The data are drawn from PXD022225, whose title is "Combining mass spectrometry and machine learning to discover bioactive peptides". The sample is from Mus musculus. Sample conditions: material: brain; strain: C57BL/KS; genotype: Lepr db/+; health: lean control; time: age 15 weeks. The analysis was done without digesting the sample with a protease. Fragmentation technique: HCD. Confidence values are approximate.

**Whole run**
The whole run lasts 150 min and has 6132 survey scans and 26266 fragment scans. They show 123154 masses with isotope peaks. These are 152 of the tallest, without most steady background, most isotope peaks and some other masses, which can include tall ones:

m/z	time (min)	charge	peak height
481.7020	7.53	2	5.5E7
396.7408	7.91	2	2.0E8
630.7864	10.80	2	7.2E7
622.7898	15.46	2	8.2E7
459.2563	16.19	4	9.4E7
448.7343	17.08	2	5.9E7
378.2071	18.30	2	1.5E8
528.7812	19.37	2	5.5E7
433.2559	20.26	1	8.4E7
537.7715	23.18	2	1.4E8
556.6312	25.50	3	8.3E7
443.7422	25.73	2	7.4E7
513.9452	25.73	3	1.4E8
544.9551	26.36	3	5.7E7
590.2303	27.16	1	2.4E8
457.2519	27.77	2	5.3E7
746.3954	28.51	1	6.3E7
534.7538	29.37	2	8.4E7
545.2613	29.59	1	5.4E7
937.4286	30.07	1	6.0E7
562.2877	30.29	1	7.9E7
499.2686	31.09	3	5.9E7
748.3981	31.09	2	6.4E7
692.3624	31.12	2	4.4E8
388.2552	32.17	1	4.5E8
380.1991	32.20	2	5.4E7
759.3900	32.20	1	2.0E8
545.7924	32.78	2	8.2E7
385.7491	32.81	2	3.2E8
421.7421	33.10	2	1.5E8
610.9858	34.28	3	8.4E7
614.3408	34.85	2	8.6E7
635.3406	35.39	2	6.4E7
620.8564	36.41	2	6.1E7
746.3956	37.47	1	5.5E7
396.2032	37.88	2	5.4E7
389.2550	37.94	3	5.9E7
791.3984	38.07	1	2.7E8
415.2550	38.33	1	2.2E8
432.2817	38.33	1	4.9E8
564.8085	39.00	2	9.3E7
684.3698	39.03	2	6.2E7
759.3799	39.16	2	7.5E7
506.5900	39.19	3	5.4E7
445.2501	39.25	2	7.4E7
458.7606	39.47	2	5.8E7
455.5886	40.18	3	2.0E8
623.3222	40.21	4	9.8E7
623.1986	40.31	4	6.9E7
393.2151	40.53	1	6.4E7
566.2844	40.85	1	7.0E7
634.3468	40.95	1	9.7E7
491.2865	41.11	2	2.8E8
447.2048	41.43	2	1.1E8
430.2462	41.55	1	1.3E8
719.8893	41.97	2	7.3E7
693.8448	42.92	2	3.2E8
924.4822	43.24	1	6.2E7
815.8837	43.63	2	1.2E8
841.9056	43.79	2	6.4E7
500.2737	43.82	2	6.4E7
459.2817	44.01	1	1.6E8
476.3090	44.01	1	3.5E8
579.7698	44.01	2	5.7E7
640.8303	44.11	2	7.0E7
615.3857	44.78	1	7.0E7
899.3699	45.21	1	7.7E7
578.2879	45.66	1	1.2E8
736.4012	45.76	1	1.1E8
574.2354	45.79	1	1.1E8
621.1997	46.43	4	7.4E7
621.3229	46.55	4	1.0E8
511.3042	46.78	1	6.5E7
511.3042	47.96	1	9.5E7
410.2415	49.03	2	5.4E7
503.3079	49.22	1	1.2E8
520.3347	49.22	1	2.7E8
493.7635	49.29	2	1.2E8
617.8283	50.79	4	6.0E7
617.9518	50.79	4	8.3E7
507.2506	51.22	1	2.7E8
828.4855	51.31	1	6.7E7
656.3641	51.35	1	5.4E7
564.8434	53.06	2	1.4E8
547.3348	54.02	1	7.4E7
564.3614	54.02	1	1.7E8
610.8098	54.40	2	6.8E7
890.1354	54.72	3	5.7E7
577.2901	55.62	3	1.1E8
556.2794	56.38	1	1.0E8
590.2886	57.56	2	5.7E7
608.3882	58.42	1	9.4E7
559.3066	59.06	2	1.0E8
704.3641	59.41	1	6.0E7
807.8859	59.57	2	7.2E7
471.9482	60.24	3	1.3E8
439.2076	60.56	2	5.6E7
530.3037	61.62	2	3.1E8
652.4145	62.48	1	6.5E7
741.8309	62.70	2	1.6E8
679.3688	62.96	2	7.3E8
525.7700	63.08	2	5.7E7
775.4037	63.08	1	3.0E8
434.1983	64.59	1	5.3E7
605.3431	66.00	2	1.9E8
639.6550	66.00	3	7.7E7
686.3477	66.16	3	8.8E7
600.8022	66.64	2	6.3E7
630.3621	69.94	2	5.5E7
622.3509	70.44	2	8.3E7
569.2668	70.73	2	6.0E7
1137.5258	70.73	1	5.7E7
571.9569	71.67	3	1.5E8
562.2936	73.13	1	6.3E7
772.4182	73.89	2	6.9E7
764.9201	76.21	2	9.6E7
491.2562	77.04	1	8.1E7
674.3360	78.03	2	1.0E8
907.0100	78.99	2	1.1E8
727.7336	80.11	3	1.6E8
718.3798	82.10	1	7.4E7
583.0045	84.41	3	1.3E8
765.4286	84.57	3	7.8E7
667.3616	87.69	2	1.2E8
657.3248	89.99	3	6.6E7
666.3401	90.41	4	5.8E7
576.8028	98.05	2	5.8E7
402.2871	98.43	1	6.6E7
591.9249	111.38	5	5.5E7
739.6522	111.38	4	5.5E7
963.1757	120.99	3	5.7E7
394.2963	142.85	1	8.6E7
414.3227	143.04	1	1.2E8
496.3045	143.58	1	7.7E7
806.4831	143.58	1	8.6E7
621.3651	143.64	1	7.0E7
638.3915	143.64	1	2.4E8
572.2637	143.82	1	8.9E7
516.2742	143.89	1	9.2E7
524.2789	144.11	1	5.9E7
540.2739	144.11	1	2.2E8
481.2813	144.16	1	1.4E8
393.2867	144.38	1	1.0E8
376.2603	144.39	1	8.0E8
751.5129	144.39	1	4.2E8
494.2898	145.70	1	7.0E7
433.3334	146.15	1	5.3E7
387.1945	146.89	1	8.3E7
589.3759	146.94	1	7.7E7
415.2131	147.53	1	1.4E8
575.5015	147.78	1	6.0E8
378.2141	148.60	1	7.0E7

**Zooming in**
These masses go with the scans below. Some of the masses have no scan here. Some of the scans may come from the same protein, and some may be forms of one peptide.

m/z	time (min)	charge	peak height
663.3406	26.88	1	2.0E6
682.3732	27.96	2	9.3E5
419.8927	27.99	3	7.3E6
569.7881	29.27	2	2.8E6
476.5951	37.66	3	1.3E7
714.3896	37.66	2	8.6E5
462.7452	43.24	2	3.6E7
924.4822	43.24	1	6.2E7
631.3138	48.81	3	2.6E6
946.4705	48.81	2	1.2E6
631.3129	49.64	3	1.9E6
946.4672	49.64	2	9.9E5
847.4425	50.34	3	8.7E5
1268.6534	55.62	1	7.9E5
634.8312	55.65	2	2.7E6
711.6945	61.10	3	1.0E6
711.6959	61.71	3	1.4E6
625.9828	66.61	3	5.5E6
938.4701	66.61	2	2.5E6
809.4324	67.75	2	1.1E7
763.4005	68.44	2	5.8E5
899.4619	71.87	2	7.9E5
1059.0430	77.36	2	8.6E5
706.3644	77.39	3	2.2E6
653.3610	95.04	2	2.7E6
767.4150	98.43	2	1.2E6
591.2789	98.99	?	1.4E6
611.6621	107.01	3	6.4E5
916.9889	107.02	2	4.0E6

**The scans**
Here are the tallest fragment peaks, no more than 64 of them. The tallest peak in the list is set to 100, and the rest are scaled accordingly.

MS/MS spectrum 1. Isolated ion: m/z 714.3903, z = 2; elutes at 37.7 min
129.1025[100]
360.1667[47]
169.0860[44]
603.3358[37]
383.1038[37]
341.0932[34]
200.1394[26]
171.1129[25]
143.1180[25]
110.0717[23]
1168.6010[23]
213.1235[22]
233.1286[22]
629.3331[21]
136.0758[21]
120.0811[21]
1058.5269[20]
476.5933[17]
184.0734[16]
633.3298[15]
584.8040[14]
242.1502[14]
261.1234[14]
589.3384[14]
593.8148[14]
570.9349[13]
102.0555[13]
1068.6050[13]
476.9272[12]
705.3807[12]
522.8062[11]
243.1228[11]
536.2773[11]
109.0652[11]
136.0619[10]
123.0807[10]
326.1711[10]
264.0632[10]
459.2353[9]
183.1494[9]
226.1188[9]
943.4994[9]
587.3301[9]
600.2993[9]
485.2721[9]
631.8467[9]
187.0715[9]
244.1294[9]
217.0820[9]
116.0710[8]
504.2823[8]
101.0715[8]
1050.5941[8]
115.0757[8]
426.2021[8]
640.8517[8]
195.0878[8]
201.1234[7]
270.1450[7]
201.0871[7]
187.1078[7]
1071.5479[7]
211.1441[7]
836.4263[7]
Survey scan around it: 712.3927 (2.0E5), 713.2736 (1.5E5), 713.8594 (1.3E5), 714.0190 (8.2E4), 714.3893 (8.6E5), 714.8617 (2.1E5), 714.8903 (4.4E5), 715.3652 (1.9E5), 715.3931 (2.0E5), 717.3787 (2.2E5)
Best candidate: GLAKDDQLKVHGF [99%]
Peak identities:
360.1667 y3
459.2353 y4
587.3301 y5
943.4994 y8
1058.5269 y9
593.8148 y10++
629.3331 y11++
171.1129 b2
242.1502 b3
485.2721 b5
600.2993 b6
1068.6050 b10
603.3358 b11++
631.8467 b12++
1168.6010 y10-H2O
584.8040 y10-H2O++
1050.5941 b10-H2O
143.1180 a2
705.3807 prec-H2O++
101.0715 immonium Q
110.0717 immonium H
120.0811 immonium F

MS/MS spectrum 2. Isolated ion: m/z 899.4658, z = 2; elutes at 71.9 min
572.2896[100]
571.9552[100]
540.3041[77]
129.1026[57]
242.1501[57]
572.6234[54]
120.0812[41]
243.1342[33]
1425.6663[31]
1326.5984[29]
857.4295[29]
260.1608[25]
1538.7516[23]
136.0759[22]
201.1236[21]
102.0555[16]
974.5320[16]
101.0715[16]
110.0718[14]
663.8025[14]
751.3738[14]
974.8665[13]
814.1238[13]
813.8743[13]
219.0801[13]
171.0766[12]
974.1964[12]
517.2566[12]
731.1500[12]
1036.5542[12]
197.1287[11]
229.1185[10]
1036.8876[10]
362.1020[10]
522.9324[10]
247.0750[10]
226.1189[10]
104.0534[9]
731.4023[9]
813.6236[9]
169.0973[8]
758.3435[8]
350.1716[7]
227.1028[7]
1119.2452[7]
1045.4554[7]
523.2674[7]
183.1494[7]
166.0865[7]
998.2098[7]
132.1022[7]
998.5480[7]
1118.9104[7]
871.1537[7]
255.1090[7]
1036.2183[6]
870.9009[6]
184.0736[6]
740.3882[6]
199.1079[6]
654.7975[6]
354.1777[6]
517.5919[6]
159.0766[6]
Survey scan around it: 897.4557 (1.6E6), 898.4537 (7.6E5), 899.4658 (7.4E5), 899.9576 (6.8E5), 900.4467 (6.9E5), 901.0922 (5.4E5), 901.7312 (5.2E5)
Best candidate: NGTVIEHPEYGEVIQL [85%]
Peak identities:
132.1022 y1
260.1608 y2
751.3738 b7
1326.5984 b12
663.8025 b12++
1425.6663 b13
1538.7516 b14
242.1501 y2-H2O
243.1342 y2-NH3
255.1090 b3-H2O
354.1777 b4-H2O
654.7975 b12-H2O++
101.0715 immonium Q
102.0555 immonium E
110.0718 immonium H
136.0759 immonium Y

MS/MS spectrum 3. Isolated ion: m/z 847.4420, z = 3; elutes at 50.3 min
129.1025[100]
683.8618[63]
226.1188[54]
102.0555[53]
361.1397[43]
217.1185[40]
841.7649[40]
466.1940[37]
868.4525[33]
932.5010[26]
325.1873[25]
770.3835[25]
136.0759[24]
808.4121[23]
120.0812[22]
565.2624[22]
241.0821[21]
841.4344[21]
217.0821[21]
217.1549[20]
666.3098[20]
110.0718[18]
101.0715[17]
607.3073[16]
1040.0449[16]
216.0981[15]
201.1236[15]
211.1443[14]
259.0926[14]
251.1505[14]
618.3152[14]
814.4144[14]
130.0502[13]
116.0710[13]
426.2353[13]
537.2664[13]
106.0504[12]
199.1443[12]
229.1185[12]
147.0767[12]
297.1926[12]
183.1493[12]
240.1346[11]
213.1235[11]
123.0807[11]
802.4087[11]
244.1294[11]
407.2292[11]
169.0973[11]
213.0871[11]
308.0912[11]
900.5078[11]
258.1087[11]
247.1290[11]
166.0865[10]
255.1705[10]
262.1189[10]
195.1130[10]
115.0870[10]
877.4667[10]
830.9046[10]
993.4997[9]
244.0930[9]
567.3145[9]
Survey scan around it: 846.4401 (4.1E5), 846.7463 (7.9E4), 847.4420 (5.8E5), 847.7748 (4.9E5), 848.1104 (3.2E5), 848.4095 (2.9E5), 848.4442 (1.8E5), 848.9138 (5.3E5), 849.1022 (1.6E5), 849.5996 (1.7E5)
Best candidate: (ac)-SGLRVYSTSVTGSREIKSQQSEV [90%]
Peak identities:
247.1290 y2
130.0502 b1
993.4997 b9
868.4525 b16++
932.5010 b17++
1040.0449 b19++
229.1185 y2-H2O
102.0555 a1
841.4344 prec-H2O+++
841.7649 prec-NH3+++
101.0715 immonium Q
136.0759 immonium Y

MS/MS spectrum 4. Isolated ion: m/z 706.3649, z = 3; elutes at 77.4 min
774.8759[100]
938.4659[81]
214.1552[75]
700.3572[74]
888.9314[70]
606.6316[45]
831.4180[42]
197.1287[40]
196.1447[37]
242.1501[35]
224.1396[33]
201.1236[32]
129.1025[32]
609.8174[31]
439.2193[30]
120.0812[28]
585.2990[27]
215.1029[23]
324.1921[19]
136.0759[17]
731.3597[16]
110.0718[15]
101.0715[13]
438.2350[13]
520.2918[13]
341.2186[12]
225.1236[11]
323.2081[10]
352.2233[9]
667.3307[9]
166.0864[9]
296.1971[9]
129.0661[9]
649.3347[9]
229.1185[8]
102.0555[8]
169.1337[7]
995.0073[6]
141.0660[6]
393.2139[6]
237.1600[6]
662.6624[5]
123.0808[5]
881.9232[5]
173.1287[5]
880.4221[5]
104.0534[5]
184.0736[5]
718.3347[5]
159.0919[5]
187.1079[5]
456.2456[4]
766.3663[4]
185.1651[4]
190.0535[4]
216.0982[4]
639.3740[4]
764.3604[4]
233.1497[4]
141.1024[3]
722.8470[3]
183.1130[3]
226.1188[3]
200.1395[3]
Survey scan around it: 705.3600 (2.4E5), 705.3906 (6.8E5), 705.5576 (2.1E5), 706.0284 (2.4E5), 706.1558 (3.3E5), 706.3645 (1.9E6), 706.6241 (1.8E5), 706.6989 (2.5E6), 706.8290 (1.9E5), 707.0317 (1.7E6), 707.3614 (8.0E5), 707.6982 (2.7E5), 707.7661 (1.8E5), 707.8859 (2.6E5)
Best candidate: QLVDISQDNALRDEMRTL [99%]
Peak identities:
233.1497 y2
520.2918 y4
649.3347 y5
764.3604 y6
609.8174 y10++
667.3307 y11++
731.3597 y12++
774.8759 y13++
831.4180 y14++
888.9314 y15++
938.4659 y16++
995.0073 y17++
242.1501 b2
341.2186 b3
456.2456 b4
722.8470 y12-NH3++
766.3663 y13-NH3++
880.4221 y15-NH3++
224.1396 b2-H2O
225.1236 b2-NH3
323.2081 b3-H2O
324.1921 b3-NH3
438.2350 b4-H2O
439.2193 b4-NH3
101.0715 a1
214.1552 a2
700.3572 prec-H2O+++
173.1287 IS-CO internal
183.1130 IS-H2O internal
187.1079 VD-CO internal
201.1236 IS internal
215.1029 VD internal
216.0982 SQ internal
229.1185 DI internal
102.0555 immonium E
104.0534 immonium M

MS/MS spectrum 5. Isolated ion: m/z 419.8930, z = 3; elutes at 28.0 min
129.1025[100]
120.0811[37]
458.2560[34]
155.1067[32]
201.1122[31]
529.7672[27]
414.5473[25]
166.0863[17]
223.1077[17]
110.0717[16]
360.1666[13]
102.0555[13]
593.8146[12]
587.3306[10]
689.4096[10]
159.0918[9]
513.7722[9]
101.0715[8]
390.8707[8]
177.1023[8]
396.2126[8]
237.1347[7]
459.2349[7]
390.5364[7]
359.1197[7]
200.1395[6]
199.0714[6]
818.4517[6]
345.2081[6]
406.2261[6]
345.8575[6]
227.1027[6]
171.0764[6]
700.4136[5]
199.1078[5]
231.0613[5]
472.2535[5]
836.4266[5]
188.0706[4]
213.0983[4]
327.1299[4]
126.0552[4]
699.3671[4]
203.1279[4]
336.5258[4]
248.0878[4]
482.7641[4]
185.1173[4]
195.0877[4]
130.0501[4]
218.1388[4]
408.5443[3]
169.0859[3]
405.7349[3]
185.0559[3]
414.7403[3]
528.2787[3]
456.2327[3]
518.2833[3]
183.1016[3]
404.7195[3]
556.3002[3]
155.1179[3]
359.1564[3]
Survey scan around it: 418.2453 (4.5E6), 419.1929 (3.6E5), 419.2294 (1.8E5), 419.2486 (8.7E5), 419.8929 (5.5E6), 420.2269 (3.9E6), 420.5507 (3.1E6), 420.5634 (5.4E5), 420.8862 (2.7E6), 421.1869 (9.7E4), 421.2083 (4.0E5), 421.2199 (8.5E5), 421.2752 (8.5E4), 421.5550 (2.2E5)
Relative to scan 1, the neutral mass is about 170.11 Da lighter. Recurring here: that scan's y3, y4, y5 and y10++. Shifted by that mass, divided by the ion's charge: that scan's b11++ to 518.2833 (b9++ here).
Best candidate: AKDDQLKVHGF [99%]
Peak identities:
166.0863 y1
223.1077 y2
360.1666 y3
459.2349 y4
587.3306 y5
700.4136 y6
414.7403 y7++
472.2535 y8++
529.7672 y9++
593.8146 y10++
396.2126 y10+++
200.1395 b2
518.2833 b9++
406.2261 y7-NH3++
359.1197 DDQ internal
359.1564 KDD internal
101.0715 immonium Q
110.0717 immonium H
120.0811 immonium F

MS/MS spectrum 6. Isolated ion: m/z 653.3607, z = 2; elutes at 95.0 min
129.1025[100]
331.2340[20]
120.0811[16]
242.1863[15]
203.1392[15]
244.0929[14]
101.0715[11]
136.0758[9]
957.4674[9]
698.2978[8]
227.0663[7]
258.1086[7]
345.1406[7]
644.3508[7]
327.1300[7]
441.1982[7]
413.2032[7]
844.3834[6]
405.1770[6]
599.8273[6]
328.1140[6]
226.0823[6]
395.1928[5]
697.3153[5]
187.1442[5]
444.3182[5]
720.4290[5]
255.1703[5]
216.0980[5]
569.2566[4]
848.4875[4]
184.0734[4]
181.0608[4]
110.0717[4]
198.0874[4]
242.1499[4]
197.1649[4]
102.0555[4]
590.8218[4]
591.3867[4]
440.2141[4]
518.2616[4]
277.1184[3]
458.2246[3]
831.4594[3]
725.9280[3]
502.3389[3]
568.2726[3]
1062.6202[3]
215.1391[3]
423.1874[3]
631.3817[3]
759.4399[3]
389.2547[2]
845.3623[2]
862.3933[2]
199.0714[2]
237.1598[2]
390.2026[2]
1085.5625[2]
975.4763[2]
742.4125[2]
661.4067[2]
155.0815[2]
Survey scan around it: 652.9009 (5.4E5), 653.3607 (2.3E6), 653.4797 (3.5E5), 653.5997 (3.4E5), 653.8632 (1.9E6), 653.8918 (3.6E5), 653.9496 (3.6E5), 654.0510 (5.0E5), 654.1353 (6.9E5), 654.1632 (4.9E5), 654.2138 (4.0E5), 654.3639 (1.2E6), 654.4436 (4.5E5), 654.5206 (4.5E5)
Best candidate: QDTLQEFLKLA [99%]
Peak identities:
203.1392 y2
331.2340 y3
444.3182 y4
591.3867 y5
720.4290 y6
848.4875 y7
1062.6202 y9
244.0929 b2
345.1406 b3
458.2246 b4
862.3933 b7
975.4763 b8
831.4594 y7-NH3
226.0823 b2-H2O
227.0663 b2-NH3
327.1300 b3-H2O
328.1140 b3-NH3
440.2141 b4-H2O
441.1982 b4-NH3
568.2726 b5-H2O
569.2566 b5-NH3
697.3153 b6-H2O
698.2978 b6-NH3
844.3834 b7-H2O
845.3623 b7-NH3
957.4674 b8-H2O
1085.5625 b9-H2O
599.8273 b10-H2O++
101.0715 a1
216.0980 a2
644.3508 prec-H2O++
187.1442 TL-CO internal
215.1391 TL internal
242.1499 LQ internal
242.1863 LK internal
258.1086 QE internal
277.1184 EF internal
389.2547 FLK internal
390.2026 EFL internal
405.1770 QEF internal
502.3389 FLKL internal
518.2616 LQEF internal
102.0555 immonium E
120.0811 immonium F

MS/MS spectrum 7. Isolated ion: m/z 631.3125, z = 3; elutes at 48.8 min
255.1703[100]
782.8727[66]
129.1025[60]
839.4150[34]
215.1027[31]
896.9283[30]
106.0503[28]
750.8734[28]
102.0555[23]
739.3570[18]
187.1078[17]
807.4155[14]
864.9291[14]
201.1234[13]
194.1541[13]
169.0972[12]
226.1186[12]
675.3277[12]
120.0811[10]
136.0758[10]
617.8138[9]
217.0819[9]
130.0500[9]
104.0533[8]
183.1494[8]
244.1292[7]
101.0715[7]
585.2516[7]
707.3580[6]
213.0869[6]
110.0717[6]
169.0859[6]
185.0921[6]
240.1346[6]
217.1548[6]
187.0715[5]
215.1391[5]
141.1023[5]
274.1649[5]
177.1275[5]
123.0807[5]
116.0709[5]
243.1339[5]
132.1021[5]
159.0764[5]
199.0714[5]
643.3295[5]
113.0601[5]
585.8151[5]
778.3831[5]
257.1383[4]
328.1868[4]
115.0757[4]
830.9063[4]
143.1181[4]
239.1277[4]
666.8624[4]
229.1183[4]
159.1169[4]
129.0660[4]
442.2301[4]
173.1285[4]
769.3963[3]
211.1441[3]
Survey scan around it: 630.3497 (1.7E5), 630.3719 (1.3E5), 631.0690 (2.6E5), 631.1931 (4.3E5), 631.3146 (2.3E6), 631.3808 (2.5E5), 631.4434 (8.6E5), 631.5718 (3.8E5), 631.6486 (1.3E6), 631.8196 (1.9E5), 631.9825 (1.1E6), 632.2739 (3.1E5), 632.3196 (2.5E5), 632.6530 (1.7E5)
Best candidate: VDISQDNALRDEM(ox)RTL [90%]
Peak identities:
132.1021 y1
617.8138 y10++
675.3277 y11++
739.3570 y12++
782.8727 y13++
839.4150 y14++
896.9283 y15++
215.1027 b2
328.1868 b3
215.1391 y2-H2O
585.8151 y10-CH4SO++
643.3295 y11-CH4SO++
707.3580 y12-CH4SO++
750.8734 y13-CH4SO++
807.4155 y14-CH4SO++
830.9063 y14-NH3++
864.9291 y15-CH4SO++
187.1078 a2
101.0715 immonium Q
102.0555 immonium E
104.0533 immonium M

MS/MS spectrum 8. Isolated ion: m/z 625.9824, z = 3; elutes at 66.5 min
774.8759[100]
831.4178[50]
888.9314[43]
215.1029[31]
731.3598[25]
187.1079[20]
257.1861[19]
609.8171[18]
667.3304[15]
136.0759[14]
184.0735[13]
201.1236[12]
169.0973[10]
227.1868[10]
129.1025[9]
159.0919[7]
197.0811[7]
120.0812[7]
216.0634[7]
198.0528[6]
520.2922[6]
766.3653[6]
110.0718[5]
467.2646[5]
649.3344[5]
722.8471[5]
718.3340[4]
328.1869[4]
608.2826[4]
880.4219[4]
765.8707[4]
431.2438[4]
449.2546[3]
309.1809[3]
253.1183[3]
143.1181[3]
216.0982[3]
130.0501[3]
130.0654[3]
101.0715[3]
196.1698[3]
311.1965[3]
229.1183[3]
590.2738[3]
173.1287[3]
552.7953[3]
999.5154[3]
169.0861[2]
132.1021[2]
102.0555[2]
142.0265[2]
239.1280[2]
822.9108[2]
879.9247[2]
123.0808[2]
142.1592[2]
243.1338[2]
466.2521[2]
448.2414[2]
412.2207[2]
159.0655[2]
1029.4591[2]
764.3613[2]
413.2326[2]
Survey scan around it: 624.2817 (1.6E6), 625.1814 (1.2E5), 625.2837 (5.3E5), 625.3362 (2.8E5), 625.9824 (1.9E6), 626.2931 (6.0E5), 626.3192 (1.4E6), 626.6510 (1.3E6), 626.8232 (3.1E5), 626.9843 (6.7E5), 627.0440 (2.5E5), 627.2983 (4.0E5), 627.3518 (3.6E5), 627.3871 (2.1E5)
Against scan 7, the neutral mass is about 15.99 Da lighter. Shared peaks include scan 7's b2, b3 and y1. Shifted by that mass, divided by the ion's charge: scan 7's y10++ to 609.8171, y11++ to 667.3304, y12++ to 731.3598, y13++ to 774.8759, y14++ to 831.4178.
Best candidate: VDISQDNALRDEMRTL [99%]
Peak identities:
132.1021 y1
520.2922 y4
649.3344 y5
764.3613 y6
552.7953 y9++
609.8171 y10++
667.3304 y11++
731.3598 y12++
774.8759 y13++
831.4178 y14++
888.9314 y15++
215.1029 b2
328.1869 b3
722.8471 y12-NH3++
765.8707 y13-H2O++
766.3653 y13-NH3++
822.9108 y14-NH3++
879.9247 y15-H2O++
880.4219 y15-NH3++
187.1079 a2
173.1287 IS-CO internal
201.1236 IS internal
216.0982 SQ internal
229.1183 DI internal
101.0715 immonium Q
102.0555 immonium E

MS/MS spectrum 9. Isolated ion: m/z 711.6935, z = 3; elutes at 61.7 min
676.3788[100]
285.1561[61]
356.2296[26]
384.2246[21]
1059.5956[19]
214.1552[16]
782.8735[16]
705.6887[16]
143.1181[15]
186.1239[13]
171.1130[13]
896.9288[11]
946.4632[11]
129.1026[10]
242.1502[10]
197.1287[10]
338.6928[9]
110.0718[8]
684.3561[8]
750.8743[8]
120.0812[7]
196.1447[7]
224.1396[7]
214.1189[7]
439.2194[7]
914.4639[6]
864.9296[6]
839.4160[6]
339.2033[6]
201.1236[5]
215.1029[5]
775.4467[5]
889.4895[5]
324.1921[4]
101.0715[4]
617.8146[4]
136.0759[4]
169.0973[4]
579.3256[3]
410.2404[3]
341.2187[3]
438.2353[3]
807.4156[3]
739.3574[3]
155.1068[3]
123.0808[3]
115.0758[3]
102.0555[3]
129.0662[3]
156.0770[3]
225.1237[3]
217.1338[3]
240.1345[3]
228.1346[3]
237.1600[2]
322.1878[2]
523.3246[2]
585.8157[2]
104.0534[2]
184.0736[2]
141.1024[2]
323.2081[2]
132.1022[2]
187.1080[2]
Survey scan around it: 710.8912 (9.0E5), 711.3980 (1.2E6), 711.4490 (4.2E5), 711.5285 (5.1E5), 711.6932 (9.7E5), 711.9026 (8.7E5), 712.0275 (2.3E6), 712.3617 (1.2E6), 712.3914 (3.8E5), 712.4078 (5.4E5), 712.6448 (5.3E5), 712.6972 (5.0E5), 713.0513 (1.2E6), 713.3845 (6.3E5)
Compared with scan 4, this peptide measures about 15.99 Da heavier. Recurring here: that scan's b2 and b3. Moved by the same mass, divided by the ion's charge: scan 4's y10++ to 617.8146, y12++ to 739.3574, y13++ to 782.8735, y14++ to 839.4160, y15++ to 896.9288.
Best candidate: QLVDISQDNALRDEM(ox)RTL [90%]
Peak identities:
132.1022 y1
617.8146 y10++
739.3574 y12++
782.8735 y13++
839.4160 y14++
896.9288 y15++
946.4632 y16++
242.1502 b2
341.2187 b3
186.1239 y3-H2O++
585.8157 y10-CH4SO++
750.8743 y13-CH4SO++
807.4156 y14-CH4SO++
864.9296 y15-CH4SO++
914.4639 y16-CH4SO++
224.1396 b2-H2O
225.1237 b2-NH3
323.2081 b3-H2O
324.1921 b3-NH3
438.2353 b4-H2O
439.2194 b4-NH3
101.0715 a1
214.1552 a2
705.6887 prec-H2O+++
102.0555 immonium E
104.0534 immonium M

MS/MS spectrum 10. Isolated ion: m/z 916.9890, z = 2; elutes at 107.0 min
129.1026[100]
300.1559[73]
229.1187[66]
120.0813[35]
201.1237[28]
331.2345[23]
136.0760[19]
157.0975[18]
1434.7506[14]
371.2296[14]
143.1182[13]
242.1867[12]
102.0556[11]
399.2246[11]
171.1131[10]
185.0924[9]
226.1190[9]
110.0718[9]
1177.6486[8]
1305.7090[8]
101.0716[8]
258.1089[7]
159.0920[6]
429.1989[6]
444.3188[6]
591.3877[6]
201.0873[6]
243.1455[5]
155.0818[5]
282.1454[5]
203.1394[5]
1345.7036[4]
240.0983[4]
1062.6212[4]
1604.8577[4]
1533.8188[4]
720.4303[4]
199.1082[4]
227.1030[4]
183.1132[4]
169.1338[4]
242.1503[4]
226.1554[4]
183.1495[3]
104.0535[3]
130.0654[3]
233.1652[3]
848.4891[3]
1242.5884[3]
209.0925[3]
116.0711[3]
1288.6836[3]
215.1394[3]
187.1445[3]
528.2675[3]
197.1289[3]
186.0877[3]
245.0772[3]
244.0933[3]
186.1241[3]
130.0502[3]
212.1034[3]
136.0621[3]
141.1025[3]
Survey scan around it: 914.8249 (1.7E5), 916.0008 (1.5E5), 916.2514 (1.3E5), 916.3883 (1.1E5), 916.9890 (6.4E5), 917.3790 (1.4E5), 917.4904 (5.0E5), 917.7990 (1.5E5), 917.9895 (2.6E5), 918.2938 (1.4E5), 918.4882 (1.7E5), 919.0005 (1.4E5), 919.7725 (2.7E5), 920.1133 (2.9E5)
Compared with scan 6, this peptide measures about 527.26 Da heavier. Shared peaks include scan 6's y2, y3, y4, y5, y6, y7 and y9.
Best candidate: VEAVEQDTLQEFLKLA [99%]
Peak identities:
203.1394 y2
331.2345 y3
444.3188 y4
591.3877 y5
720.4303 y6
848.4891 y7
1062.6212 y9
1177.6486 y10
1305.7090 y11
1434.7506 y12
1533.8188 y13
1604.8577 y14
229.1187 b2
300.1559 b3
399.2246 b4
528.2675 b5
1242.5884 b11
1288.6836 y11-NH3
282.1454 b3-H2O
201.1237 a2
371.2296 a4
143.1182 AV-CO internal
171.1131 AV internal
187.1445 TL-CO internal
197.1289 TL-H2O internal
201.0873 EA internal
215.1394 TL internal
240.0983 EQ-H2O internal
242.1503 LQ internal
242.1867 LK internal
244.0933 QD internal
258.1089 EQ internal
429.1989 EAVE internal
101.0716 immonium Q
102.0556 immonium E
120.0813 immonium F

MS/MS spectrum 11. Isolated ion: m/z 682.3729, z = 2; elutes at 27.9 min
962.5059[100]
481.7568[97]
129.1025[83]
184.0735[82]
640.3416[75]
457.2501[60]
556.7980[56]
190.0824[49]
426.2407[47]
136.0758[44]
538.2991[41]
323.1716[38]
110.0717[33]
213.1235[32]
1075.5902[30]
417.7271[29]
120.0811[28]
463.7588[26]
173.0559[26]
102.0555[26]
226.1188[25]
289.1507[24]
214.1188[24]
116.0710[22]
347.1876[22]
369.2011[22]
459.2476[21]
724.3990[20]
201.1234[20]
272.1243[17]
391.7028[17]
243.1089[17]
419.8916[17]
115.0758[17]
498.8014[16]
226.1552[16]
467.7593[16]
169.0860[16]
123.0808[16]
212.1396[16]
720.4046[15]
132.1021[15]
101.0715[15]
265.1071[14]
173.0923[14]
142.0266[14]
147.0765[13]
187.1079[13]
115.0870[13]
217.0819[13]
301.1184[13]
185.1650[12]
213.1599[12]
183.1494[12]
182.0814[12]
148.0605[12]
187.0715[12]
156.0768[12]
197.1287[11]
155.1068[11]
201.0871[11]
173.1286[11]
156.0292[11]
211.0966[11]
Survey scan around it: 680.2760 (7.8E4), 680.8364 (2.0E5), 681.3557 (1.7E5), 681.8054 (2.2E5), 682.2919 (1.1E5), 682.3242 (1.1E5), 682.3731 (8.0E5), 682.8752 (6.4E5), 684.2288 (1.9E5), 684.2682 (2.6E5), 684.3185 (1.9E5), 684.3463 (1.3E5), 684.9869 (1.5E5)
Best candidate: AGNPKATPPQIVNG [99%]
Peak identities:
190.0824 y2
289.1507 y3
724.3990 y7
243.1089 b3
640.3416 b7
369.2011 b8++
417.7271 b9++
962.5059 b10
481.7568 b10++
1075.5902 b11
538.2991 b11++
173.0559 y2-NH3
272.1243 y3-NH3
101.0715 a2
323.1716 PPQ internal

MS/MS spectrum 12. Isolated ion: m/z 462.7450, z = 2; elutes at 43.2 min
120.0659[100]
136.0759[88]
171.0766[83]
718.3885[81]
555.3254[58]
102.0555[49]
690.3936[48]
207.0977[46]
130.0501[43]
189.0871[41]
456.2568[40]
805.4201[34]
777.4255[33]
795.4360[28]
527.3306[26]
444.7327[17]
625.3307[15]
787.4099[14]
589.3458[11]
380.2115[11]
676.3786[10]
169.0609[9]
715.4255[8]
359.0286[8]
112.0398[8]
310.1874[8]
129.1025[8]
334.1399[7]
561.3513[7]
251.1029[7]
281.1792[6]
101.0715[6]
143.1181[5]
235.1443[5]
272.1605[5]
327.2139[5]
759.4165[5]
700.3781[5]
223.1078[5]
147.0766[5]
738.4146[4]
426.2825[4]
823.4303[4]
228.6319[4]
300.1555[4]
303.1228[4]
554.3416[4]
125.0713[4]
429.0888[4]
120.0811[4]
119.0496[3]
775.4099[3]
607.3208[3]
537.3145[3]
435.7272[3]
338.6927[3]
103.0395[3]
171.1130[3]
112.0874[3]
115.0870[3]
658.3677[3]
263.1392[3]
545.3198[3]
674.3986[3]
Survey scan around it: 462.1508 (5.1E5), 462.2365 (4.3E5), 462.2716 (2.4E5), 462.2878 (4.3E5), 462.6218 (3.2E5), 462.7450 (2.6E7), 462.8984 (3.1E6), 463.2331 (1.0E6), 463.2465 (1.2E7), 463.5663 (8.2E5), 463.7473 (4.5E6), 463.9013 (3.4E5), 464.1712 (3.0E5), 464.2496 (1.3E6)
Best candidate: (ac)-SGLRVYST [99%]
Peak identities:
120.0659 y1
207.0977 y2
625.3307 y5
738.4146 y6
795.4360 y7
130.0501 b1
300.1555 b3
456.2568 b4
228.6319 b4++
555.3254 b5
718.3885 b6
805.4201 b7
189.0871 y2-H2O
607.3208 y5-H2O
777.4255 y7-H2O
169.0609 b2-H2O
537.3145 b5-H2O
700.3781 b6-H2O
787.4099 b7-H2O
102.0555 a1
272.1605 a3
527.3306 a5
690.3936 a6
143.1181 GL-CO internal
171.1130 GL internal
223.1078 YS-CO internal
235.1443 VY-CO internal
251.1029 YS internal
263.1392 VY internal
327.2139 GLR internal
426.2825 GLRV internal
112.0874 immonium R-NH3
136.0759 immonium Y

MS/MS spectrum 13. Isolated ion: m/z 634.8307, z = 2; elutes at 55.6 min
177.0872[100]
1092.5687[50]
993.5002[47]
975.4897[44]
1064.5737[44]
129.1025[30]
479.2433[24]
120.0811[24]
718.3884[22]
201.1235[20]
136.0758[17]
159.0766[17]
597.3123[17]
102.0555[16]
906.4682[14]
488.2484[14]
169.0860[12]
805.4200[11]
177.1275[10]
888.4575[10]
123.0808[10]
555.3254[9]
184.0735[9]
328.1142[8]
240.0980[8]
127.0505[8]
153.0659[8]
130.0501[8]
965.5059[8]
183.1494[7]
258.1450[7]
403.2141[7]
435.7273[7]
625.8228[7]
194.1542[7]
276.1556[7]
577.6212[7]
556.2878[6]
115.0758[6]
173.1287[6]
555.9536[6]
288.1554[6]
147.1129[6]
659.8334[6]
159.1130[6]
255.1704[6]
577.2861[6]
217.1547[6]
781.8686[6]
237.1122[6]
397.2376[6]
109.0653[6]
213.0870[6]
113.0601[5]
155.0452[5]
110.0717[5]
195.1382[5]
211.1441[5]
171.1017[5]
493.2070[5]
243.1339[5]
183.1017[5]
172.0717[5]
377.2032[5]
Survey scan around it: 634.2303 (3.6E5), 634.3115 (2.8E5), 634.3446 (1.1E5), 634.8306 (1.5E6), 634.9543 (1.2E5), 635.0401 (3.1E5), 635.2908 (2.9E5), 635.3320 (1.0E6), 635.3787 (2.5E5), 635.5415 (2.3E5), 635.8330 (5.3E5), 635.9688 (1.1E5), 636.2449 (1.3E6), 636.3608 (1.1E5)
Against scan 12, the neutral mass is about 344.17 Da heavier. The peaks in common include scan 12's b1, b5, b6 and b7.
Best candidate: (ac)-SGLRVYSTSVTG [99%]
Peak identities:
177.0872 y2
276.1556 y3
130.0501 b1
555.3254 b5
718.3884 b6
805.4200 b7
403.2141 b7++
906.4682 b8
993.5002 b9
1092.5687 b10
597.3123 b11++
258.1450 y3-H2O
1064.5737 y10-H2O
888.4575 b8-H2O
975.4897 b9-H2O
488.2484 b9-H2O++
102.0555 a1
159.0766 a2
965.5059 a9
625.8228 prec-H2O++
173.1287 VT-CO internal
201.1235 VT internal
288.1554 TSV internal
136.0758 immonium Y

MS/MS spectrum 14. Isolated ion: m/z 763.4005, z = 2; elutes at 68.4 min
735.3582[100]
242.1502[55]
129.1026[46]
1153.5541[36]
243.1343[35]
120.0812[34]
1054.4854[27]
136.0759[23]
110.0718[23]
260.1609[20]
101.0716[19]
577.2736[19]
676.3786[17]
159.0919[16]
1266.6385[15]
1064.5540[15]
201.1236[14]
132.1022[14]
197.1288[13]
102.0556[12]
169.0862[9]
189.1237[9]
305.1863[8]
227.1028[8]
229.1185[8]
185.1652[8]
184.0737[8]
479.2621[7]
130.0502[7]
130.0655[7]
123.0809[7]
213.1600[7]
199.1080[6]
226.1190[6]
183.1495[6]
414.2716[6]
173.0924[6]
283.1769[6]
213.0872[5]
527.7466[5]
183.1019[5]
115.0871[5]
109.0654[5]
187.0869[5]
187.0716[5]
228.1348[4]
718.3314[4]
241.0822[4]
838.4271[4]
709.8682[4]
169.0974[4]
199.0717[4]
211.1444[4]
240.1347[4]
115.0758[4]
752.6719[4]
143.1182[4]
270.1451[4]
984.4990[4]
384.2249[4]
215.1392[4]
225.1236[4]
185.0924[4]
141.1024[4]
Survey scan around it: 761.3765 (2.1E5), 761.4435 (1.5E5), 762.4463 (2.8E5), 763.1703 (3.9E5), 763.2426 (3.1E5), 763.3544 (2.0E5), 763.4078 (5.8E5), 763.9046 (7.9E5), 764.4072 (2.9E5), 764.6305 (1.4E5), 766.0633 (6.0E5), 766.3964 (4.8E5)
Compared with scan 2, the neutral mass is about 272.13 Da lighter. Shared peaks include that scan's y1 and y2. Moved by the same mass, divided by the ion's charge: that scan's b12 to 1054.4854 (b9 here), b12++ to 527.7466 (b9++ here), b13 to 1153.5541 (b10 here), b14 to 1266.6385 (b11 here).
Best candidate: VIEHPEYGEVIQL [99%]
Peak identities:
132.1022 y1
260.1609 y2
213.1600 b2
479.2621 b4
1054.4854 b9
527.7466 b9++
1153.5541 b10
1266.6385 b11
242.1502 y2-H2O
243.1343 y2-NH3
185.1652 a2
101.0716 immonium Q
102.0556 immonium E
110.0718 immonium H
136.0759 immonium Y

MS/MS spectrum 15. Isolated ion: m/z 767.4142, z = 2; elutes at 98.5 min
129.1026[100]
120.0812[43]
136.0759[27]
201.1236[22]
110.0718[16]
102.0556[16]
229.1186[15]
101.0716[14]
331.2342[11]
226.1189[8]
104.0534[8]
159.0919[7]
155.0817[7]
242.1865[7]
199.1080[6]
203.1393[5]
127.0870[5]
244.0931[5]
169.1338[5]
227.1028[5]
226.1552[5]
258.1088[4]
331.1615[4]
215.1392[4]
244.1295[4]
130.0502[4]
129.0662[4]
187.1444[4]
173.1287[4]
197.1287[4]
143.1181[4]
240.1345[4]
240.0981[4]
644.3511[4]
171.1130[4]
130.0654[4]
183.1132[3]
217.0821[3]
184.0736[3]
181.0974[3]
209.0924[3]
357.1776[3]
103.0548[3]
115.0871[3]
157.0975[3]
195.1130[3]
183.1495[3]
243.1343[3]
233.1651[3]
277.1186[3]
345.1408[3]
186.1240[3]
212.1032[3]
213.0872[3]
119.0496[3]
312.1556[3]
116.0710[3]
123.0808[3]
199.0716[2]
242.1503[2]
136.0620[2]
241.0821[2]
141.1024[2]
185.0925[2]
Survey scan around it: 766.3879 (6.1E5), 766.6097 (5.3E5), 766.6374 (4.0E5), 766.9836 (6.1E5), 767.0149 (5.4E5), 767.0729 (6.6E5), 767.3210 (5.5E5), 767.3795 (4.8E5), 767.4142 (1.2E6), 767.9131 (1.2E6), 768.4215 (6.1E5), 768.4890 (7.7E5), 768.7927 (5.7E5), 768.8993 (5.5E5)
Relative to scan 10, this peptide measures about 299.15 Da lighter. The peaks in common include scan 10's b2, y2 and y3.
Best candidate: VEQDTLQEFLKLA [90%]
Peak identities:
203.1393 y2
331.2342 y3
229.1186 b2
357.1776 b3
644.3511 y11-H2O++
201.1236 a2
345.1408 QDT internal
101.0716 immonium Q
102.0556 immonium E
120.0812 immonium F

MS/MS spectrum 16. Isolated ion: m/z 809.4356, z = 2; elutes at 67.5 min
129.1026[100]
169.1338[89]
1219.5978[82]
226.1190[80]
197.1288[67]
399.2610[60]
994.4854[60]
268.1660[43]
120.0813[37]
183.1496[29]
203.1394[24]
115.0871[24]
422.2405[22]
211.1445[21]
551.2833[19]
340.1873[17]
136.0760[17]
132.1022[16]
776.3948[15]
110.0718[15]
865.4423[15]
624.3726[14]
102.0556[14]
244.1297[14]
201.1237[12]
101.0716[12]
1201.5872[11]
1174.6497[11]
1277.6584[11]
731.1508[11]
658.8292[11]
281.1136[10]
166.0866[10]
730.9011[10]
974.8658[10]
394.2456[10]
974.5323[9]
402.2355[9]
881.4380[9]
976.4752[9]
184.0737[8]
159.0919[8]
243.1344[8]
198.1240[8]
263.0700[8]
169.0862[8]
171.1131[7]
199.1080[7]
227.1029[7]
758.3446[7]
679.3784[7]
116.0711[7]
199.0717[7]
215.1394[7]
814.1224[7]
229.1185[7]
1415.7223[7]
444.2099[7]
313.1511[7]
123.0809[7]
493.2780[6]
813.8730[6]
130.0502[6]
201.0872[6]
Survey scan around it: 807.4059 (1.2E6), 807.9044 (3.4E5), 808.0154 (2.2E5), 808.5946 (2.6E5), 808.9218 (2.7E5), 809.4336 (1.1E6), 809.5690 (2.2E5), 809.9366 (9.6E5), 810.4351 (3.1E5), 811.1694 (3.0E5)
Best candidate: (ac)-ASDKPGPGLEPQPVAL [99%]
Peak identities:
132.1022 y1
203.1394 y2
399.2610 y4
624.3726 y6
1174.6497 y12
201.0872 b2
444.2099 b4
865.4423 b9
994.4854 b10
1219.5978 b12
658.8292 b13++
1415.7223 b14
976.4752 b10-H2O
1201.5872 b12-H2O
268.1660 PGL internal
340.1873 LEP internal
422.2405 PQPV internal
493.2780 PQPVA internal
551.2833 PGPGLE internal
101.0716 immonium Q
102.0556 immonium E

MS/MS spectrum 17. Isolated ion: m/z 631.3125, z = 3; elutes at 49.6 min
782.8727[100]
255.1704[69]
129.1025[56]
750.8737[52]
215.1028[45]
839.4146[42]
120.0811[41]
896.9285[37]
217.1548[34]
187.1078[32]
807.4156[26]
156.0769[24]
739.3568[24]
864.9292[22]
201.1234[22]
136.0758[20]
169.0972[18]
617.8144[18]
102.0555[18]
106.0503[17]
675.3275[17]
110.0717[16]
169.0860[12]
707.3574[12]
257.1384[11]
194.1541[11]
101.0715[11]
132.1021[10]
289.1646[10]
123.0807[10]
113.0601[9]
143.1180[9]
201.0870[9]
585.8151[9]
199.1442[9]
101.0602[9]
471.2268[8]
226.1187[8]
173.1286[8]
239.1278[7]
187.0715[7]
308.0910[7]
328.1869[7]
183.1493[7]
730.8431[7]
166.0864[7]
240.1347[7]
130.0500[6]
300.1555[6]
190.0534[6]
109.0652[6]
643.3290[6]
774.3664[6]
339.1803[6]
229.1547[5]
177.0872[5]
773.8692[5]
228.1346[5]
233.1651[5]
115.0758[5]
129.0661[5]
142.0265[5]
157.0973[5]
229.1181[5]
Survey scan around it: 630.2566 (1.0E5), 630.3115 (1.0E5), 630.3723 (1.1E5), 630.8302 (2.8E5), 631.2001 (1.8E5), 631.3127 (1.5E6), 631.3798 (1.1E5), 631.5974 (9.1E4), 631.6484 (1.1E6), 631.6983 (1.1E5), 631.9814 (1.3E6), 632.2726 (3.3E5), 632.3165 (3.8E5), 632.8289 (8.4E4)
Same precursor as scan 7. Recurring here: scan 7's b3, y1, y10++, y11++, y12++, y13++, y14++ and y15++.
Best candidate: VDISQDNALRDEM(ox)RTL [90%]
Peak identities:
132.1021 y1
617.8144 y10++
675.3275 y11++
739.3568 y12++
782.8727 y13++
839.4146 y14++
896.9285 y15++
215.1028 b2
328.1869 b3
585.8151 y10-CH4SO++
643.3290 y11-CH4SO++
707.3574 y12-CH4SO++
730.8431 y12-NH3++
750.8737 y13-CH4SO++
773.8692 y13-H2O++
774.3664 y13-NH3++
807.4156 y14-CH4SO++
864.9292 y15-CH4SO++
187.1078 a2
101.0715 immonium Q
102.0555 immonium E

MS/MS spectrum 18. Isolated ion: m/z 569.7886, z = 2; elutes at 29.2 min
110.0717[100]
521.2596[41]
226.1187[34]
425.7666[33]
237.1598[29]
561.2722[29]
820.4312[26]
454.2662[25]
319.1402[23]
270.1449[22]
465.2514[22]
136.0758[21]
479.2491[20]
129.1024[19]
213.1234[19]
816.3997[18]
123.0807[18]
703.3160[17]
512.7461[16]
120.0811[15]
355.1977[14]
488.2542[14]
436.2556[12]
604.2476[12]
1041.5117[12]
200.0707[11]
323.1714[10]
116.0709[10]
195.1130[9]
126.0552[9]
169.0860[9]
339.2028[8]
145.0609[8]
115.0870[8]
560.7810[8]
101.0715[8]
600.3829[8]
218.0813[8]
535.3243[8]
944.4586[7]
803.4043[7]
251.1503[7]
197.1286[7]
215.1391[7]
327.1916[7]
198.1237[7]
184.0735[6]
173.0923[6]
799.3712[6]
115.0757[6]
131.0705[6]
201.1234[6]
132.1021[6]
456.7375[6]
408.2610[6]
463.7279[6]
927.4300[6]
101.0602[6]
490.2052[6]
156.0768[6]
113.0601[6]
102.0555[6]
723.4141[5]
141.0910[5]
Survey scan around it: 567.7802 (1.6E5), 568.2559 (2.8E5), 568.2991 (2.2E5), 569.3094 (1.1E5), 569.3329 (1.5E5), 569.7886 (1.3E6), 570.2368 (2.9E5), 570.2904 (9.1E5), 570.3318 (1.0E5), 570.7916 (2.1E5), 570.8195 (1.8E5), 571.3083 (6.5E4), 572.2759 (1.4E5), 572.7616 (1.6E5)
Best candidate: PPQIVNGNHY [99%]
Peak identities:
319.1402 y2
490.2052 y4
604.2476 y5
703.3160 y6
816.3997 y7
944.4586 y8
1041.5117 y9
521.2596 y9++
195.1130 b2
323.1714 b3
436.2556 b4
535.3243 b5
820.4312 b8
479.2491 b9++
799.3712 y7-NH3
927.4300 y8-NH3
512.7461 y9-NH3++
803.4043 b8-NH3
408.2610 a4
560.7810 prec-H2O++
561.2722 prec-NH3++
198.1237 PQ-CO internal
226.1187 PQ internal
339.2028 PQI internal
101.0715 immonium Q
110.0717 immonium H
136.0758 immonium Y

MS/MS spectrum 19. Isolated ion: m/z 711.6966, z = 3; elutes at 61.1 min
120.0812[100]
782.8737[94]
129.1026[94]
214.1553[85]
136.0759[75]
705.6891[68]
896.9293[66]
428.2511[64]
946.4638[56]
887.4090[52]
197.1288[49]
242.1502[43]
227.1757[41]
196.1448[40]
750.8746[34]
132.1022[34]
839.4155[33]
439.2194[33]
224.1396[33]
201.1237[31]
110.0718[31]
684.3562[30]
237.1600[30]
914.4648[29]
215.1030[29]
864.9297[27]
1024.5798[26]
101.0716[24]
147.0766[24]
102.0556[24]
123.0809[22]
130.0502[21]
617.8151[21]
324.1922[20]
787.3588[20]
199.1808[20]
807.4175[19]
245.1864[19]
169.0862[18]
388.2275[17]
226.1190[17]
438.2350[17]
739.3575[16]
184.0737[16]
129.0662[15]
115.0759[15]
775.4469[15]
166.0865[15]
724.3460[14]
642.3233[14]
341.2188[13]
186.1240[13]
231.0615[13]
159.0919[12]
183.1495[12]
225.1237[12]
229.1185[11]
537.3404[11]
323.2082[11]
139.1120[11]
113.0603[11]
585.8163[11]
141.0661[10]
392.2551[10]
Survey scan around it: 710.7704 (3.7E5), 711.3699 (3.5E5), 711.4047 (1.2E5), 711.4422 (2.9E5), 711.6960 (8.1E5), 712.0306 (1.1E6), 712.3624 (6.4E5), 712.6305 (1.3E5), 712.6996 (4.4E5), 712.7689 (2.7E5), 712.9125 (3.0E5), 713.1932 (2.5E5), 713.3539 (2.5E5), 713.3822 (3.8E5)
Same precursor as scan 9. Recurring here: scan 9's b3, y1, y10++, y12++, y13++, y14++, y15++ and y16++.
Best candidate: QLVDISQDNALRDEM(ox)RTL [90%]
Peak identities:
132.1022 y1
617.8151 y10++
739.3575 y12++
782.8737 y13++
839.4155 y14++
896.9293 y15++
946.4638 y16++
242.1502 b2
341.2188 b3
186.1240 y3-H2O++
585.8163 y10-CH4SO++
750.8746 y13-CH4SO++
807.4175 y14-CH4SO++
864.9297 y15-CH4SO++
914.4648 y16-CH4SO++
224.1396 b2-H2O
225.1237 b2-NH3
323.2082 b3-H2O
324.1922 b3-NH3
438.2350 b4-H2O
439.2194 b4-NH3
101.0716 a1
214.1553 a2
705.6891 prec-H2O+++
102.0556 immonium E

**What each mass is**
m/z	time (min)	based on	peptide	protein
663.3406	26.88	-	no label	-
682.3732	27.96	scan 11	AGNPKATPPQIVNG	Sh3bgrl3
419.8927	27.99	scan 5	AKDDQLKVHGF	Eif1
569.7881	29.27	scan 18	PPQIVNGNHY	Sh3bgrl3
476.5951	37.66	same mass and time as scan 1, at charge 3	GLAKDDQLKVHGF	Eif1
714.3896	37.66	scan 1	GLAKDDQLKVHGF	Eif1
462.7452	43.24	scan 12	(ac)-SGLRVYST	Sh3bgrl3
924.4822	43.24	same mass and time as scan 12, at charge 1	(ac)-SGLRVYST	Sh3bgrl3
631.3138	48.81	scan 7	VDISQDNALRDEM(ox)RTL	Sh3bgrl3
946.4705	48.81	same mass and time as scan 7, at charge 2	VDISQDNALRDEM(ox)RTL	Sh3bgrl3
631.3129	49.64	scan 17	VDISQDNALRDEM(ox)RTL	Sh3bgrl3
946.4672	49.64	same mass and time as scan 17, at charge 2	VDISQDNALRDEM(ox)RTL	Sh3bgrl3
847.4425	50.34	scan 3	(ac)-SGLRVYSTSVTGSREIKSQQSEV	Sh3bgrl3
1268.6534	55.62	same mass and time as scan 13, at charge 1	(ac)-SGLRVYSTSVTG	Sh3bgrl3
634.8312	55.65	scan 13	(ac)-SGLRVYSTSVTG	Sh3bgrl3
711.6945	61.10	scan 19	QLVDISQDNALRDEM(ox)RTL	Sh3bgrl3
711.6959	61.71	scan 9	QLVDISQDNALRDEM(ox)RTL	Sh3bgrl3
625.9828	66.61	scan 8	VDISQDNALRDEMRTL	Sh3bgrl3
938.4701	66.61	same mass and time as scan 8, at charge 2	VDISQDNALRDEMRTL	Sh3bgrl3
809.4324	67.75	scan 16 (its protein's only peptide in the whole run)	(ac)-ASDKPGPGLEPQPVAL	Nbea (rests on one peptide)
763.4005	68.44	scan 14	VIEHPEYGEVIQL	Eif1 (or a close relative)
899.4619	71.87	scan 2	NGTVIEHPEYGEVIQL	Eif1 (or a close relative)
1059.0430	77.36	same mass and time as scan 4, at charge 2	QLVDISQDNALRDEMRTL	Sh3bgrl3
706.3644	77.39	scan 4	QLVDISQDNALRDEMRTL	Sh3bgrl3
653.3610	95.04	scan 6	QDTLQEFLKLA	Sh3bgrl3
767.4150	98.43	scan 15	VEQDTLQEFLKLA	Sh3bgrl3
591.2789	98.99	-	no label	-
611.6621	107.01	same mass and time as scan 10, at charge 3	VEAVEQDTLQEFLKLA	Sh3bgrl3
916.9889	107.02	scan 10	VEAVEQDTLQEFLKLA	Sh3bgrl3

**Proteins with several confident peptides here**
- Scans 1, 2, 5 and 14: 4 peptides of Eukaryotic translation initiation factor 1 (Eif1, P48024). These scans cover residues 70-85 and 101-113 of its 113 residues. 2 of the peptides could also come from a close relative.
- Scans 3, 4, 6, 7, 8, 9, 10, 11, 12, 13, 15, 17, 18 and 19: 10 peptides of SH3 domain-binding glutamic acid-rich-like protein 3 (Sh3bgrl3, Q91VW3). These scans cover residues 2-24, 36-70 and 78-93 of its 93 residues.